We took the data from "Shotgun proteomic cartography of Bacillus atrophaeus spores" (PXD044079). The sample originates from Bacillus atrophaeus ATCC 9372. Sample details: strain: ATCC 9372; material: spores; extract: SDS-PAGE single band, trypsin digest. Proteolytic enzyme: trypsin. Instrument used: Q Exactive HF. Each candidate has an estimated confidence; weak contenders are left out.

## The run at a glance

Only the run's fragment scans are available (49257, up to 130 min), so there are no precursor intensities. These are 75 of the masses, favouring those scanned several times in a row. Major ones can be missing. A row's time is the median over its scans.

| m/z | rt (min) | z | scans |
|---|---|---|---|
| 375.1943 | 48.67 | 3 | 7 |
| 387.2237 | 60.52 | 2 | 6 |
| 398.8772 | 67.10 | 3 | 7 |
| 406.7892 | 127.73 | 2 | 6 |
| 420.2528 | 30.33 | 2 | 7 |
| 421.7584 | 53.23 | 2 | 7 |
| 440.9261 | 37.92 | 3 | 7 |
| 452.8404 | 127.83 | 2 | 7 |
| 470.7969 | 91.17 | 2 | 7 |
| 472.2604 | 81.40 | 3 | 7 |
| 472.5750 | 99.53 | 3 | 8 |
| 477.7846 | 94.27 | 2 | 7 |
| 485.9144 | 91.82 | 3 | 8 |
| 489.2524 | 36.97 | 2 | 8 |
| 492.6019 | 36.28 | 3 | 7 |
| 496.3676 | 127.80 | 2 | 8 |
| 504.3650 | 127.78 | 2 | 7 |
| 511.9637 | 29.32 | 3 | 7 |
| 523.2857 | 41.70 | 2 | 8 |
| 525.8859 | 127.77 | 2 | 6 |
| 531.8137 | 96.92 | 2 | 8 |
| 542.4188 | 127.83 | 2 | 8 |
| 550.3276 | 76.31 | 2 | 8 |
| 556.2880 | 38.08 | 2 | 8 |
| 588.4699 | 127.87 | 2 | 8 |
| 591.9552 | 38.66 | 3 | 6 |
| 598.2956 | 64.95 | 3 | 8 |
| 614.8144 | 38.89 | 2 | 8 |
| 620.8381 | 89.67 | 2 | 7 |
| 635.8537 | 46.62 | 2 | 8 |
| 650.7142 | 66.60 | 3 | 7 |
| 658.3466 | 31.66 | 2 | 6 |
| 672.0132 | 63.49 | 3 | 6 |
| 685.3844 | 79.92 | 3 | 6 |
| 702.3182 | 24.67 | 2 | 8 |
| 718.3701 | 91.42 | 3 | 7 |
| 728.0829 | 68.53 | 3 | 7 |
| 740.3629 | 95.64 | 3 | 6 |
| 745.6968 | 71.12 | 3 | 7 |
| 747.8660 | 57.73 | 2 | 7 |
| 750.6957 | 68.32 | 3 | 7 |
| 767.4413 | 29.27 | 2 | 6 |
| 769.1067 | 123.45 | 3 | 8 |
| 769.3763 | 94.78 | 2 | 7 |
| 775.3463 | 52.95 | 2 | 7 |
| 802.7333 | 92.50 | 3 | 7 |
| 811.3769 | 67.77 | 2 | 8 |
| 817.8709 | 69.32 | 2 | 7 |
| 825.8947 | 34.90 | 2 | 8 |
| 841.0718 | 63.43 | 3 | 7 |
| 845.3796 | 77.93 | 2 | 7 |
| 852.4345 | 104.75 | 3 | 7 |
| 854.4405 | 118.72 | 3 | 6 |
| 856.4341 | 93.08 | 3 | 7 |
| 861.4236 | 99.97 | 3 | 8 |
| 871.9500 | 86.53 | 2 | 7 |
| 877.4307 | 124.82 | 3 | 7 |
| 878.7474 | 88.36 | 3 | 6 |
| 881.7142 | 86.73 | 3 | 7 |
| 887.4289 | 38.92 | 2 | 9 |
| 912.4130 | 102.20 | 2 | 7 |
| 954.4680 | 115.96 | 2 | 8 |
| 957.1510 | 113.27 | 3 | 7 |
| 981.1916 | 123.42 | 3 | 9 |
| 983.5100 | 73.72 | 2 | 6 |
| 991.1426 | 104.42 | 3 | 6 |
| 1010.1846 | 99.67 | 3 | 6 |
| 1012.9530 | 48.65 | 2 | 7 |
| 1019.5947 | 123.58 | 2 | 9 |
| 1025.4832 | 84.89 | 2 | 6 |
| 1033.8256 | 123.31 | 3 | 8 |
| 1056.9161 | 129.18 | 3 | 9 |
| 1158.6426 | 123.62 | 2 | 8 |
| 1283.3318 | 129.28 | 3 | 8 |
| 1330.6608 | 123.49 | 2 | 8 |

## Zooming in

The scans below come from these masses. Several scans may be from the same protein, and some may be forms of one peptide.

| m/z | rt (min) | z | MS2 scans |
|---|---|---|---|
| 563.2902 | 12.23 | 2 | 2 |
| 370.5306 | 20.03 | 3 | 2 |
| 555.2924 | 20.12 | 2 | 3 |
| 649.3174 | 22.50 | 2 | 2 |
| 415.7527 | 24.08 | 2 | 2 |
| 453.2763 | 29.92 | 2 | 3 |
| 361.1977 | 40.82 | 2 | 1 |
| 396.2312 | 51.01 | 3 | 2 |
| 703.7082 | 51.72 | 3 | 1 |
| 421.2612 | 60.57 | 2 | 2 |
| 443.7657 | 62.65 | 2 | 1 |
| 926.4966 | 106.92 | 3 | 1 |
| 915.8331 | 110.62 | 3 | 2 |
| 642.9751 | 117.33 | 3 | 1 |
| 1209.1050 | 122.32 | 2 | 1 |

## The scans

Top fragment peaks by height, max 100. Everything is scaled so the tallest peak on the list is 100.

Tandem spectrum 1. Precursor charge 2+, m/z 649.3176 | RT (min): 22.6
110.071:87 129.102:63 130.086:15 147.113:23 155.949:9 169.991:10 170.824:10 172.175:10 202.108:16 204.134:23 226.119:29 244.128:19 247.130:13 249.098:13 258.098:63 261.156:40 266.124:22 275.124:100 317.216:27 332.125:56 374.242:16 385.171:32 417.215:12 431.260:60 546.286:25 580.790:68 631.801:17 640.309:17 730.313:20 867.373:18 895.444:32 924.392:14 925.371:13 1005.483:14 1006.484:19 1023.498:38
Likeliest peptide: HHQSYVDGLNK
Estimated confidence: 0.99
Other candidates: none found
Peak labels:
147.11	y1 +K
261.16	y2 +N
374.24	y3 +L
431.26	y4 +G
546.29	y5 +D
895.44	y8 +SYV
1023.50	y9 +Q
580.79	y10++ +H
275.12	b2 +HH
867.37	b7
924.39	b8 +G
129.10	y1-H2O
130.09	y1-NH3
244.13	y2-NH3
1005.48	y9-H2O
1006.48	y9-NH3
385.17	b3-H2O
247.13	a2
640.31	parent-H2O++
266.12	internal HQ
110.07	imm H

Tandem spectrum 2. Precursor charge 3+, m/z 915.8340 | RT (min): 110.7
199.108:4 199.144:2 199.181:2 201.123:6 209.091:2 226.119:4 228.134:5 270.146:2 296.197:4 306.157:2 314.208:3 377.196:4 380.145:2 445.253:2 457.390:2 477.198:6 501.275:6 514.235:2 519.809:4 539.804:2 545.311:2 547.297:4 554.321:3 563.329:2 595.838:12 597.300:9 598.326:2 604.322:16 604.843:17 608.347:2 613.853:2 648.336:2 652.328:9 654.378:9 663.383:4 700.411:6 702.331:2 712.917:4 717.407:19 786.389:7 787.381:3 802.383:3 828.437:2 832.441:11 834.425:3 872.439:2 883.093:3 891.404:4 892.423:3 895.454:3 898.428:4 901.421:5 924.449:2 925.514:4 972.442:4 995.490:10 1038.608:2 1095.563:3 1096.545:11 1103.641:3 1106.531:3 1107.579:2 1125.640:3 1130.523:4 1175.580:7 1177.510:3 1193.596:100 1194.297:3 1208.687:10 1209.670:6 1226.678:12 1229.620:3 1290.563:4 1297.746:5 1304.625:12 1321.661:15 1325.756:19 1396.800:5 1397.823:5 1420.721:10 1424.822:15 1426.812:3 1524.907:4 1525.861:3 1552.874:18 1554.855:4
Likeliest peptide: LSLMVRPQLSTVVQPTYDIGAVAMR
Estimated confidence: 0.99
Other candidates: none found
Peak labels:
306.16	y2 +MR
377.20	y3 +A
547.30	y5 +AV
604.32	y6 +G
717.41	y7 +I
832.44	y8 +D
995.49	y9 +Y
1096.55	y10 +T
1193.60	y11 +P
597.30	y11++
1321.66	y12 +Q
1420.72	y13 +V
201.12	b2 +LS
314.21	b3 +L
445.25	b4 +M
700.41	b6 +VR
925.51	b8 +PQ
1038.61	b9 +L
519.81	b9++
1125.64	b10 +S
563.33	b10++
1226.68	b11 +T
613.85	b11++
1325.76	b12 +V
663.38	b12++
1424.82	b13 +V
712.92	b13++
1552.87	b14 +Q
1175.58	y11-H2O
1304.63	y12-NH3
652.33	y12-H2O++
296.20	b3-H2O
554.32	b10-H2O++
1208.69	b11-H2O
1209.67	b11-NH3
604.84	b11-H2O++
654.38	b12-H2O++
199.11	internal PT
199.14	internal VV
226.12	internal PQ
228.13	internal VQ
380.15	internal TYD
477.20	internal PTYD

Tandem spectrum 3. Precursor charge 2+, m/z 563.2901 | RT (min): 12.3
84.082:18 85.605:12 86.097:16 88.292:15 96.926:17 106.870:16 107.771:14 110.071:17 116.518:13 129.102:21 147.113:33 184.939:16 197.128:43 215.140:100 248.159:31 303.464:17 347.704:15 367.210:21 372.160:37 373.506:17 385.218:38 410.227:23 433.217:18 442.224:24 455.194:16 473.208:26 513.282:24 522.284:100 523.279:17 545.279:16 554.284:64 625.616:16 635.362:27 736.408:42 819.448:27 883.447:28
Likeliest peptide: EIM[Oxidation]TLHHTK
Estimated confidence: 0.99
Other candidates: none found
Peak labels:
147.11	y1 +K
248.16	y2 +T
385.22	y3 +H
522.28	y4 +H
635.36	y5 +L
736.41	y6 +T
883.45	y7 +M[Oxidation]
442.22	y7++
129.10	y1-H2O
367.21	y3-H2O
819.45	y7-CH4SO
410.23	y7-CH4SO++
433.22	y7-H2O++
372.16	b3-H2O
473.21	b4-H2O
215.14	a2
554.28	parent-H2O++
84.08	imm K-NH3
86.10	imm L/I
110.07	imm H

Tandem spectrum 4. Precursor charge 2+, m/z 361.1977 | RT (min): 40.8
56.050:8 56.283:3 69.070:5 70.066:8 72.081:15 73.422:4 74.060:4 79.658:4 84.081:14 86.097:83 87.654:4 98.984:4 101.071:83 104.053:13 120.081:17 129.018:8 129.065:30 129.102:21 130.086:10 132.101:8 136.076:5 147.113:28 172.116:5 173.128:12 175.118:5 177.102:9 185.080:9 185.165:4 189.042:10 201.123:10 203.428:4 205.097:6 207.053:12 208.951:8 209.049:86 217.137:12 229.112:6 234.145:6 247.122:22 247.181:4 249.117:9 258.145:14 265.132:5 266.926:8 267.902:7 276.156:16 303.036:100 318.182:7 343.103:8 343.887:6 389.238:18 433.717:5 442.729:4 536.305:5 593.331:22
Likeliest peptide: GAGFLEK
Estimated confidence: 0.99
Other candidates: none found
Peak labels:
147.11	y1 +K
276.16	y2 +E
389.24	y3 +L
536.31	y4 +F
593.33	y5 +G
129.07	b2 +GA
129.10	y1-H2O
130.09	y1-NH3
258.15	y2-H2O
101.07	a2
318.18	internal GFL
84.08	imm K-NH3
86.10	imm L/I
120.08	imm F

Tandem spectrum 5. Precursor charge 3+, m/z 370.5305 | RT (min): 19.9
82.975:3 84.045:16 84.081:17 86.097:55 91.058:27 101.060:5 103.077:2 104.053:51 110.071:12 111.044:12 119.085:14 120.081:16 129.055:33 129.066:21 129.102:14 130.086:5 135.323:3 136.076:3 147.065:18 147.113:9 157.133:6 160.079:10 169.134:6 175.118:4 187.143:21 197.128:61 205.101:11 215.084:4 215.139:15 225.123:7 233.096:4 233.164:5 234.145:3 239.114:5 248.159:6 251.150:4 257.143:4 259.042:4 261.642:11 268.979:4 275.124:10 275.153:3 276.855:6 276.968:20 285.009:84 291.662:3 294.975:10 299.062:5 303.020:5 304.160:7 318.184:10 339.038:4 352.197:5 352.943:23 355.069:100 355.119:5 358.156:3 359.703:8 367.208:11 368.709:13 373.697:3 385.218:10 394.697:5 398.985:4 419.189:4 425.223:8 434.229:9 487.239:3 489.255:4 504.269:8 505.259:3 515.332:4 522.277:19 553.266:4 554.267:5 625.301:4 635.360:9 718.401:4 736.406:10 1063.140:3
Compared with scan 3, the neutral mass is about 16.00 Da lighter. Recurring here: that scan's y1, y2, y3, y4, y5 and y6. Moved by the same mass, divided by the ion's charge: that scan's y7++ to 434.23.
Likeliest peptide: EIMTLHHTK
Estimated confidence: 0.99
Other candidates: none found
Peak labels:
147.11	y1 +K
248.16	y2 +T
385.22	y3 +H
522.28	y4 +H
261.64	y4++
635.36	y5 +L
318.18	y5++
736.41	y6 +T
368.71	y6++
434.23	y7++ +M
129.10	y1-H2O
130.09	y1-NH3
367.21	y3-H2O
504.27	y4-H2O
718.40	y6-H2O
359.70	y6-H2O++
425.22	y7-H2O++
225.12	b2-H2O
215.14	a2
352.20	internal TLH
489.26	internal TLHH
84.05	imm E-H2O
84.08	imm K-NH3
86.10	imm L/I
104.05	imm M
110.07	imm H

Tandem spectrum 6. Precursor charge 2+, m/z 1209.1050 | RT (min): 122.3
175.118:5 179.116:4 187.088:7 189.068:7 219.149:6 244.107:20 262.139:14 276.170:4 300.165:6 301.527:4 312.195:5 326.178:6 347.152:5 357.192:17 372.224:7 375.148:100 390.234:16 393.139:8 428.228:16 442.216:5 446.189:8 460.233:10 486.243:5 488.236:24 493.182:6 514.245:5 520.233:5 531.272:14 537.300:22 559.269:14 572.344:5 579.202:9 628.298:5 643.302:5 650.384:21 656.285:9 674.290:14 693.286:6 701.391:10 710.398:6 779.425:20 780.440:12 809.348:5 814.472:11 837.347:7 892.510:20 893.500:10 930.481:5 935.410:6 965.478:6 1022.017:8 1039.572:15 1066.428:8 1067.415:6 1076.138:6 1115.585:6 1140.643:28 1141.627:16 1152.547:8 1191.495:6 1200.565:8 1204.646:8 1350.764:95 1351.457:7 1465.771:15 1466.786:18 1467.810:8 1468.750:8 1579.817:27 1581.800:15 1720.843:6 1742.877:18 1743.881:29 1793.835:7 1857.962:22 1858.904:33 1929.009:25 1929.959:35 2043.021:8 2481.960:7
Likeliest peptide: no confident match

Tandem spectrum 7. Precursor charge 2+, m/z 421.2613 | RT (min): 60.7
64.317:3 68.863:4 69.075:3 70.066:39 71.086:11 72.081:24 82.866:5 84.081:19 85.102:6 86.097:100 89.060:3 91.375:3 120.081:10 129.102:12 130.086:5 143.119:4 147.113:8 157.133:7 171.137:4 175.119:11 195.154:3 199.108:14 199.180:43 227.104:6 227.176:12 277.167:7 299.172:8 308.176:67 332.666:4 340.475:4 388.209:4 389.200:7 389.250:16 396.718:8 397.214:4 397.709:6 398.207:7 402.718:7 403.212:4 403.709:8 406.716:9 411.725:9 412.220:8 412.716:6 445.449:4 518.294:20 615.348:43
Likeliest peptide: LLPETLR
Estimated confidence: 0.85
Other candidates: none found
Peak labels:
175.12	y1 +R
389.25	y3 +TL
518.29	y4 +E
615.35	y5 +P
308.18	y5++
227.18	b2 +LL
299.17	y5-H2O++
199.18	a2
199.11	internal PE-CO
227.10	internal PE
70.07	imm P
86.10	imm L/I

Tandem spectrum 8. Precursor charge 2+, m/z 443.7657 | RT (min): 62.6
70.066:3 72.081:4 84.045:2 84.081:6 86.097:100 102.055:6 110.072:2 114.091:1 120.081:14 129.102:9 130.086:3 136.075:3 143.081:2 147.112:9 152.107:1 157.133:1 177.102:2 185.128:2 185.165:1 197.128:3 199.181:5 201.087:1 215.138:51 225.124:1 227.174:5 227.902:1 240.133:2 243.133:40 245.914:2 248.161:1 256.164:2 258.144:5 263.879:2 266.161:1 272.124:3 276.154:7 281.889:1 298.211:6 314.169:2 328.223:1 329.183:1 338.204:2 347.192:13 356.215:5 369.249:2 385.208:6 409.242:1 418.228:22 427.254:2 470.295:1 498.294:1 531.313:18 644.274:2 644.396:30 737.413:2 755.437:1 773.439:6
Likeliest peptide: LEILAAEK
Estimated confidence: 0.99
Other candidates: none found
Peak labels:
147.11	y1 +K
276.15	y2 +E
347.19	y3 +A
418.23	y4 +A
531.31	y5 +L
266.16	y5++
644.40	y6 +I
773.44	y7 +E
243.13	b2 +LE
356.22	b3 +I
129.10	y1-H2O
130.09	y1-NH3
258.14	y2-H2O
329.18	y3-H2O
225.12	b2-H2O
338.20	b3-H2O
215.14	a2
328.22	a3
143.08	internal AA
157.13	internal LA-CO
185.13	internal LA
199.18	internal IL-CO
201.09	internal AE
227.17	internal IL
256.16	internal LAA
272.12	internal AAE
298.21	internal ILA
369.25	internal ILAA
385.21	internal LAAE
427.25	internal EILA
84.05	imm E-H2O
84.08	imm K-NH3
86.10	imm L/I
102.06	imm E

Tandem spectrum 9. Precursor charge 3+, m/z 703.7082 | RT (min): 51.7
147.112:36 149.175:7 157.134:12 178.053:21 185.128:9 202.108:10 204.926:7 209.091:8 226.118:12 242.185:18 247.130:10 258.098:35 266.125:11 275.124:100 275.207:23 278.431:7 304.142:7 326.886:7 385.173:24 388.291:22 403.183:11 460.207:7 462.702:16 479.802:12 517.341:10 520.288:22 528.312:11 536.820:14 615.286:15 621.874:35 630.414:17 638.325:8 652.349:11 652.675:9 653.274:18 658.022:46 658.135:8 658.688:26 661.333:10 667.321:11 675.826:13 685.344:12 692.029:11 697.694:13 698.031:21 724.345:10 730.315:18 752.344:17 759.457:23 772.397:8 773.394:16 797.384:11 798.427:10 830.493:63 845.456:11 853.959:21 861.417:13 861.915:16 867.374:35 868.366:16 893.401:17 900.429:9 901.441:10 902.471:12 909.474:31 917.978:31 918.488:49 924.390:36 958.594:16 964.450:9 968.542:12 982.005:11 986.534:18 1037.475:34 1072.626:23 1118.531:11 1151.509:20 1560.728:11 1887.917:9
Compared with scan 1, the neutral mass is about 811.48 Da heavier. The peaks in common include scan 1's b2, b7, b8 and y1. Moved by the same mass, divided by the ion's charge: that scan's y2 to 1072.63 (y9 here), y10++ to 986.53 (y17++ here).
Likeliest peptide: HHQSYVDGLNKAELELKK
Estimated confidence: 0.99
Other candidates: none found
Peak labels:
147.11	y1 +K
275.21	y2 +K
388.29	y3 +L
517.34	y4 +E
630.41	y5 +L
759.46	y6 +E
830.49	y7 +A
958.59	y8 +K
479.80	y8++
1072.63	y9 +N
536.82	y9++
621.87	y11++ +GL
853.96	y15++
986.53	y17++ +HQ
658.02	y17+++
275.12	b2 +HH
403.18	b3 +Q
653.27	b5 +SY
752.34	b6 +V
867.37	b7 +D
924.39	b8 +G
462.70	b8++
1037.48	b9 +L
1151.51	b10 +N
675.83	b12++ +KA
861.42	b15++ +ELE
982.01	b17++ +LK
528.31	y9-NH3++
845.46	y15-NH3++
909.47	y16-NH3++
385.17	b3-H2O
667.32	b12-NH3++
247.13	a2
724.35	a6
697.69	parent-H2O+++
698.03	parent-NH3+++
242.19	internal LK
266.13	internal HQ
861.92	b15++ isotope

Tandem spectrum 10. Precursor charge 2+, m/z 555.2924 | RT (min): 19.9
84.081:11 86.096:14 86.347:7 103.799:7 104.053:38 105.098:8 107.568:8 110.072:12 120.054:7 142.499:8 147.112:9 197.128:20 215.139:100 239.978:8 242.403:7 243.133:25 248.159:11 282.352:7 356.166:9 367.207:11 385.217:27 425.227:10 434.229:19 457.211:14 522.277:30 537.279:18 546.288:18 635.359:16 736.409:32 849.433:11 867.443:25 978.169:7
The same neutral mass as scan 5, at another charge and at about the same time. Recurring here: that scan's y1, y2, y3, y4, y5, y6 and y7++.
Likeliest peptide: EIMTLHHTK
Estimated confidence: 0.99
Other candidates: none found
Peak labels:
147.11	y1 +K
248.16	y2 +T
385.22	y3 +H
522.28	y4 +H
635.36	y5 +L
736.41	y6 +T
867.44	y7 +M
434.23	y7++
243.13	b2 +EI
367.21	y3-H2O
849.43	y7-H2O
425.23	y7-H2O++
356.17	b3-H2O
457.21	b4-H2O
215.14	a2
546.29	parent-H2O++
84.08	imm K-NH3
86.10	imm L/I
104.05	imm M
110.07	imm H

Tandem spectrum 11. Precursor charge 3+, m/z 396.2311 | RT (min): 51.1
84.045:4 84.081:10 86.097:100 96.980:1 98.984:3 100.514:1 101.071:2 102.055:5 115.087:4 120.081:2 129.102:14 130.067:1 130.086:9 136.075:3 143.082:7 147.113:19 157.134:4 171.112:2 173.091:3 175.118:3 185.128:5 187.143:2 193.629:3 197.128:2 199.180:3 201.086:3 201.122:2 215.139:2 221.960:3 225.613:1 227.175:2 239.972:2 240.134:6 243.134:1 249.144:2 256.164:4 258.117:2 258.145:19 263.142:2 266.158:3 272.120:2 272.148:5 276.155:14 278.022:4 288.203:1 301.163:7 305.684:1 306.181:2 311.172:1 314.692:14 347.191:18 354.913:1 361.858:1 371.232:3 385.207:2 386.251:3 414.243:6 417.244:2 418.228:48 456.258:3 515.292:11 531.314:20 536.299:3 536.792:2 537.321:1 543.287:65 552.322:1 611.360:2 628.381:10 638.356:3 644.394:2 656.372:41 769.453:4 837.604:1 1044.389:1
Relative to scan 8, this peptide measures about 300.15 Da heavier. Recurring here: that scan's y1, y2, y3, y4, y5, y5++ and y6. Moved by the same mass: scan 8's b2 to 543.29 (b5 here), b3 to 656.37 (b6 here).
Likeliest peptide: SGRLEILAAEK
Estimated confidence: 0.99
Other candidates: none found
Peak labels:
147.11	y1 +K
276.16	y2 +E
347.19	y3 +A
418.23	y4 +A
531.31	y5 +L
266.16	y5++
644.39	y6 +I
301.16	b3 +SGR
414.24	b4 +L
543.29	b5 +E
272.15	b5++
656.37	b6 +I
769.45	b7 +L
129.10	y1-H2O
130.09	y1-NH3
258.15	y2-H2O
130.07	y2-NH3++
263.14	b5-H2O++
638.36	b6-H2O
386.25	a4
515.29	a5
628.38	a6
115.09	internal AA-CO
143.08	internal AA
157.13	internal LA-CO
173.09	internal AE-CO
185.13	internal LA
199.18	internal IL-CO
201.09	internal AE
215.14	internal LE-CO
227.18	internal IL
243.13	internal LE
256.16	internal LAA
385.21	internal LAAE
456.26	internal GRLE
84.05	imm E-H2O
84.08	imm K-NH3
86.10	imm L/I
102.06	imm E

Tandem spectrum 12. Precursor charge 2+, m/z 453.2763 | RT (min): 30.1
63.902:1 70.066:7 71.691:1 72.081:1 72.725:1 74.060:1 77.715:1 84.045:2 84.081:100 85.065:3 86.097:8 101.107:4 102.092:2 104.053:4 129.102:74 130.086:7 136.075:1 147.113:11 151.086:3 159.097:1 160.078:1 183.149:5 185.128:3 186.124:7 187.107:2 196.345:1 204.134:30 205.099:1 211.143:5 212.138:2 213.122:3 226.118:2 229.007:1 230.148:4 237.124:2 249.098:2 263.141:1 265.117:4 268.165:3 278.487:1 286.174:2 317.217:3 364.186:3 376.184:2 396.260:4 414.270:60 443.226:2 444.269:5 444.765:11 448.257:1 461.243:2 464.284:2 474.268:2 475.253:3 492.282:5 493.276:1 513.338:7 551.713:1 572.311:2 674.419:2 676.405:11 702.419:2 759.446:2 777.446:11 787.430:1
Likeliest peptide: KTYVPIGK
Estimated confidence: 0.99
Other candidates: none found
Peak labels:
147.11	y1 +K
204.13	y2 +G
317.22	y3 +I
414.27	y4 +P
513.34	y5 +V
676.41	y6 +Y
777.45	y7 +T
230.15	b2 +KT
492.28	b4 +YV
702.42	b6 +PI
759.45	b7 +G
129.10	y1-H2O
130.09	y1-NH3
186.12	y2-H2O
187.11	y2-NH3
396.26	y4-H2O
212.14	b2-H2O
213.12	b2-NH3
376.18	b3-NH3
474.27	b4-H2O
475.25	b4-NH3
572.31	b5-NH3
101.11	a1
464.28	a4
674.42	a6
444.27	parent-H2O++
444.77	parent-NH3++
183.15	internal PI-CO
211.14	internal PI
237.12	internal TY-CO
263.14	internal YV
265.12	internal TY
268.17	internal PIG
364.19	internal TYV
70.07	imm P
72.08	imm V
74.06	imm T
84.08	imm K-NH3
86.10	imm L/I
136.08	imm Y

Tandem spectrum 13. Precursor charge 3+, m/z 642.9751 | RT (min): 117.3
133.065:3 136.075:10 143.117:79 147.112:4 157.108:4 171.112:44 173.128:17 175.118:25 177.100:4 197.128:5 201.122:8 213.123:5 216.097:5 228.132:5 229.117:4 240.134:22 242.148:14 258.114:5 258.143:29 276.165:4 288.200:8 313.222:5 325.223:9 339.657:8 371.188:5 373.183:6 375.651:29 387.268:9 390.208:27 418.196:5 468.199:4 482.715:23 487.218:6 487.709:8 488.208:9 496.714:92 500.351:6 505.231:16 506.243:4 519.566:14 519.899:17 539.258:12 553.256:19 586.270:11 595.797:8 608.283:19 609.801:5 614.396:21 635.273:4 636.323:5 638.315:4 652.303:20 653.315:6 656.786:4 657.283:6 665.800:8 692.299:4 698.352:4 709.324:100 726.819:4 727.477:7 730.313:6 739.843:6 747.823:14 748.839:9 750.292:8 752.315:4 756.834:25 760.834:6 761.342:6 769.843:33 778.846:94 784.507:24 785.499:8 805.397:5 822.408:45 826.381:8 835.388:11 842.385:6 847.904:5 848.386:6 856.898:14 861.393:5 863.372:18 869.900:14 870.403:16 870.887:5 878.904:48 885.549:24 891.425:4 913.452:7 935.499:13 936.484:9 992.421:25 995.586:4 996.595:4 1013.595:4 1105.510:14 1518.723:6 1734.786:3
Likeliest peptide: GLSIPEDLEIIGFDNTR and a calcium ion in place of two protons (+37.947 Da), position not fixed by the fragments
Estimated confidence: 0.90
Other candidates: none found
Peak labels:
175.12	y1 +R
276.17	y2 +T
390.21	y3 +N
505.23	y4 +D
652.30	y5 +F
709.32	y6 +G
822.41	y7 +I
935.50	y8 +I
665.80	y11++ +D[Cation:Ca]LE
730.31	y12++ +E
778.85	y13++ +P
835.39	y14++ +I
878.90	y15++ +S
586.27	y15+++
171.11	b2 +GL
258.14	b3 +S
750.29	b7
863.37	b8 +L
992.42	b9 +E
1105.51	b10 +I
157.11	y1-H2O
373.18	y3-NH3
488.21	y4-NH3
635.27	y5-NH3
692.30	y6-NH3
657.28	y11-NH3++
769.84	y13-H2O++
826.38	y14-H2O++
869.90	y15-H2O++
240.13	b3-H2O
1734.79	b16-H2O
143.12	a2
173.13	internal LS-CO
201.12	internal LS
216.10	internal NT
870.40	y15-H2O++ isotope

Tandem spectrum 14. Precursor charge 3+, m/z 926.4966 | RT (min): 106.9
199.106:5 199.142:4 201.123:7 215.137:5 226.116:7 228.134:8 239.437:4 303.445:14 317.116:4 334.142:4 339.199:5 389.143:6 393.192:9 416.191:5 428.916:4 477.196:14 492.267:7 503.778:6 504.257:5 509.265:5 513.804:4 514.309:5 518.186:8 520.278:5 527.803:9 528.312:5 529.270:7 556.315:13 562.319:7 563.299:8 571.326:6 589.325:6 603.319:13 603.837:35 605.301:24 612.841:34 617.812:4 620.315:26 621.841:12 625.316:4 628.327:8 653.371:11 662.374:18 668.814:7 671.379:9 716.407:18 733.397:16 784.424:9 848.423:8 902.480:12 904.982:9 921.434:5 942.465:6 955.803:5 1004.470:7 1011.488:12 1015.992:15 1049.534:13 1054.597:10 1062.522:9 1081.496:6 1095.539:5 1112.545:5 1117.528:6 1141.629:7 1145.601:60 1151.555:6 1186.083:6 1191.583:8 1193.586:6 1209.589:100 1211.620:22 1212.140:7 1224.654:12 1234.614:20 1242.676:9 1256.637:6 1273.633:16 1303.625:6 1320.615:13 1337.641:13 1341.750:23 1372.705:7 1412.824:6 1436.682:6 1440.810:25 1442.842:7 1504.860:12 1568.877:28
Likeliest peptide: LSLM[Oxidation]VRPQLSTVVQPTYDIGAVAM[Oxidation]R
Estimated confidence: 0.99
Other candidates: none found
Peak labels:
393.19	y3 +AM[Oxidation]R
492.27	y4 +V
563.30	y5 +A
620.32	y6 +G
733.40	y7 +I
848.42	y8 +D
1011.49	y9 +Y
1112.55	y10 +T
1209.59	y11 +P
605.30	y11++
1337.64	y12 +Q
201.12	b2 +LS
716.41	b6
1054.60	b9 +PQL
527.80	b9++
1141.63	b10 +S
571.33	b10++
1242.68	b11 +T
621.84	b11++
1341.75	b12 +V
671.38	b12++
1440.81	b13 +V
1568.88	b14 +Q
556.32	y6-CH4SO
784.42	y8-CH4SO
1191.58	y11-H2O
1320.62	y12-NH3
562.32	b10-H2O++
1224.65	b11-H2O
612.84	b11-H2O++
662.37	b12-H2O++
1412.82	a13
199.11	internal PT
199.14	internal VV
226.12	internal PQ
228.13	internal VQ
339.20	internal PQL
477.20	internal PTYD

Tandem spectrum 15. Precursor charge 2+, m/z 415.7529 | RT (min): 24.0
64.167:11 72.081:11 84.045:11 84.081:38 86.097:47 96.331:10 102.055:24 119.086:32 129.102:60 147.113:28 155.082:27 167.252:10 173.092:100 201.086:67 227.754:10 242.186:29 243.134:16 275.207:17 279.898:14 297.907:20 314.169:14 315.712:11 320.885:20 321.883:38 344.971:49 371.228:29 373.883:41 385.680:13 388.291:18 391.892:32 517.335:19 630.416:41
Against scan 9, the neutral mass is about 1278.61 Da lighter. The peaks in common include that scan's y1, y2, y3, y4 and y5.
Likeliest peptide: AELELKK
Estimated confidence: 0.99
Other candidates: none found
Peak labels:
147.11	y1 +K
275.21	y2 +K
388.29	y3 +L
517.34	y4 +E
630.42	y5 +L
315.71	y5++
201.09	b2 +AE
314.17	b3 +L
129.10	y1-H2O
371.23	y6-H2O++
173.09	a2
242.19	internal LK
243.13	internal EL
84.05	imm E-H2O
84.08	imm K-NH3
86.10	imm L/I
102.06	imm E

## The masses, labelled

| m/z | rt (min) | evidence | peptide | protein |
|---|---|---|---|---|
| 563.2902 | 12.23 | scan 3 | EIM[Oxidation]TLHHTK | superoxide dismutase (A0ABM5LXD3) |
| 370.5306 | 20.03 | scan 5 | EIMTLHHTK | superoxide dismutase (A0ABM5LXD3) |
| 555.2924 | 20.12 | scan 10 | EIMTLHHTK | superoxide dismutase (A0ABM5LXD3) |
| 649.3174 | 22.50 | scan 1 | HHQSYVDGLNK | superoxide dismutase (A0ABM5LXD3) |
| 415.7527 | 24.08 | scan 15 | AELELKK | superoxide dismutase (A0ABM5LXD3) |
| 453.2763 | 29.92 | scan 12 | KTYVPIGK | superoxide dismutase (A0ABM5LXD3) |
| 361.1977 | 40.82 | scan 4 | GAGFLEK | Membrane protein of the forespore (A0ABN3ZFZ3) |
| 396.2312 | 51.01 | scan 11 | SGRLEILAAEK | superoxide dismutase (A0ABM5LXD3) |
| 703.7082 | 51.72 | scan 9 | HHQSYVDGLNKAELELKK | superoxide dismutase (A0ABM5LXD3) |
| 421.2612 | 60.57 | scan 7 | LLPETLR | Membrane protein of the forespore (A0ABN3ZFZ3) |
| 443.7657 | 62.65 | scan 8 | LEILAAEK | superoxide dismutase (A0ABM5LXD3) |
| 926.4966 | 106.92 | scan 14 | LSLM[Oxidation]VRPQLSTVVQPTYDIGAVAM[Oxidation]R | Catabolite control protein A (A0ABM5M003) |
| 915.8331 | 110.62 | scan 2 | LSLMVRPQLSTVVQPTYDIGAVAMR | Catabolite control protein A (A0ABM5M003) |
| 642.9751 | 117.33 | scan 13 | GLSIPEDLEIIGFDNTR with a calcium ion in place of two protons (+37.947 Da); the site is not settled | Catabolite control protein A (A0ABM5M003) |
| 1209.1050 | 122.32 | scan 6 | unknown | - |

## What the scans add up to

- Scans 1, 3, 5, 8, 9, 10, 11, 12 and 15: 7 peptides of superoxide dismutase (BATR1942_08335, A0ABM5LXD3). These scans cover residues 72-79, 99-125 and 210-220 of its 281 residues.
- Scans 2, 13 and 14: 2 peptides of Catabolite control protein A (BATR1942_12680, A0ABM5M003). These scans cover residues 263-304 of its 334 residues.
- Scans 4 and 7: 2 peptides of Membrane protein of the forespore (BATR1942_18915, A0ABN3ZFZ3). These scans cover residues 171-177 and 187-193 of its 211 residues.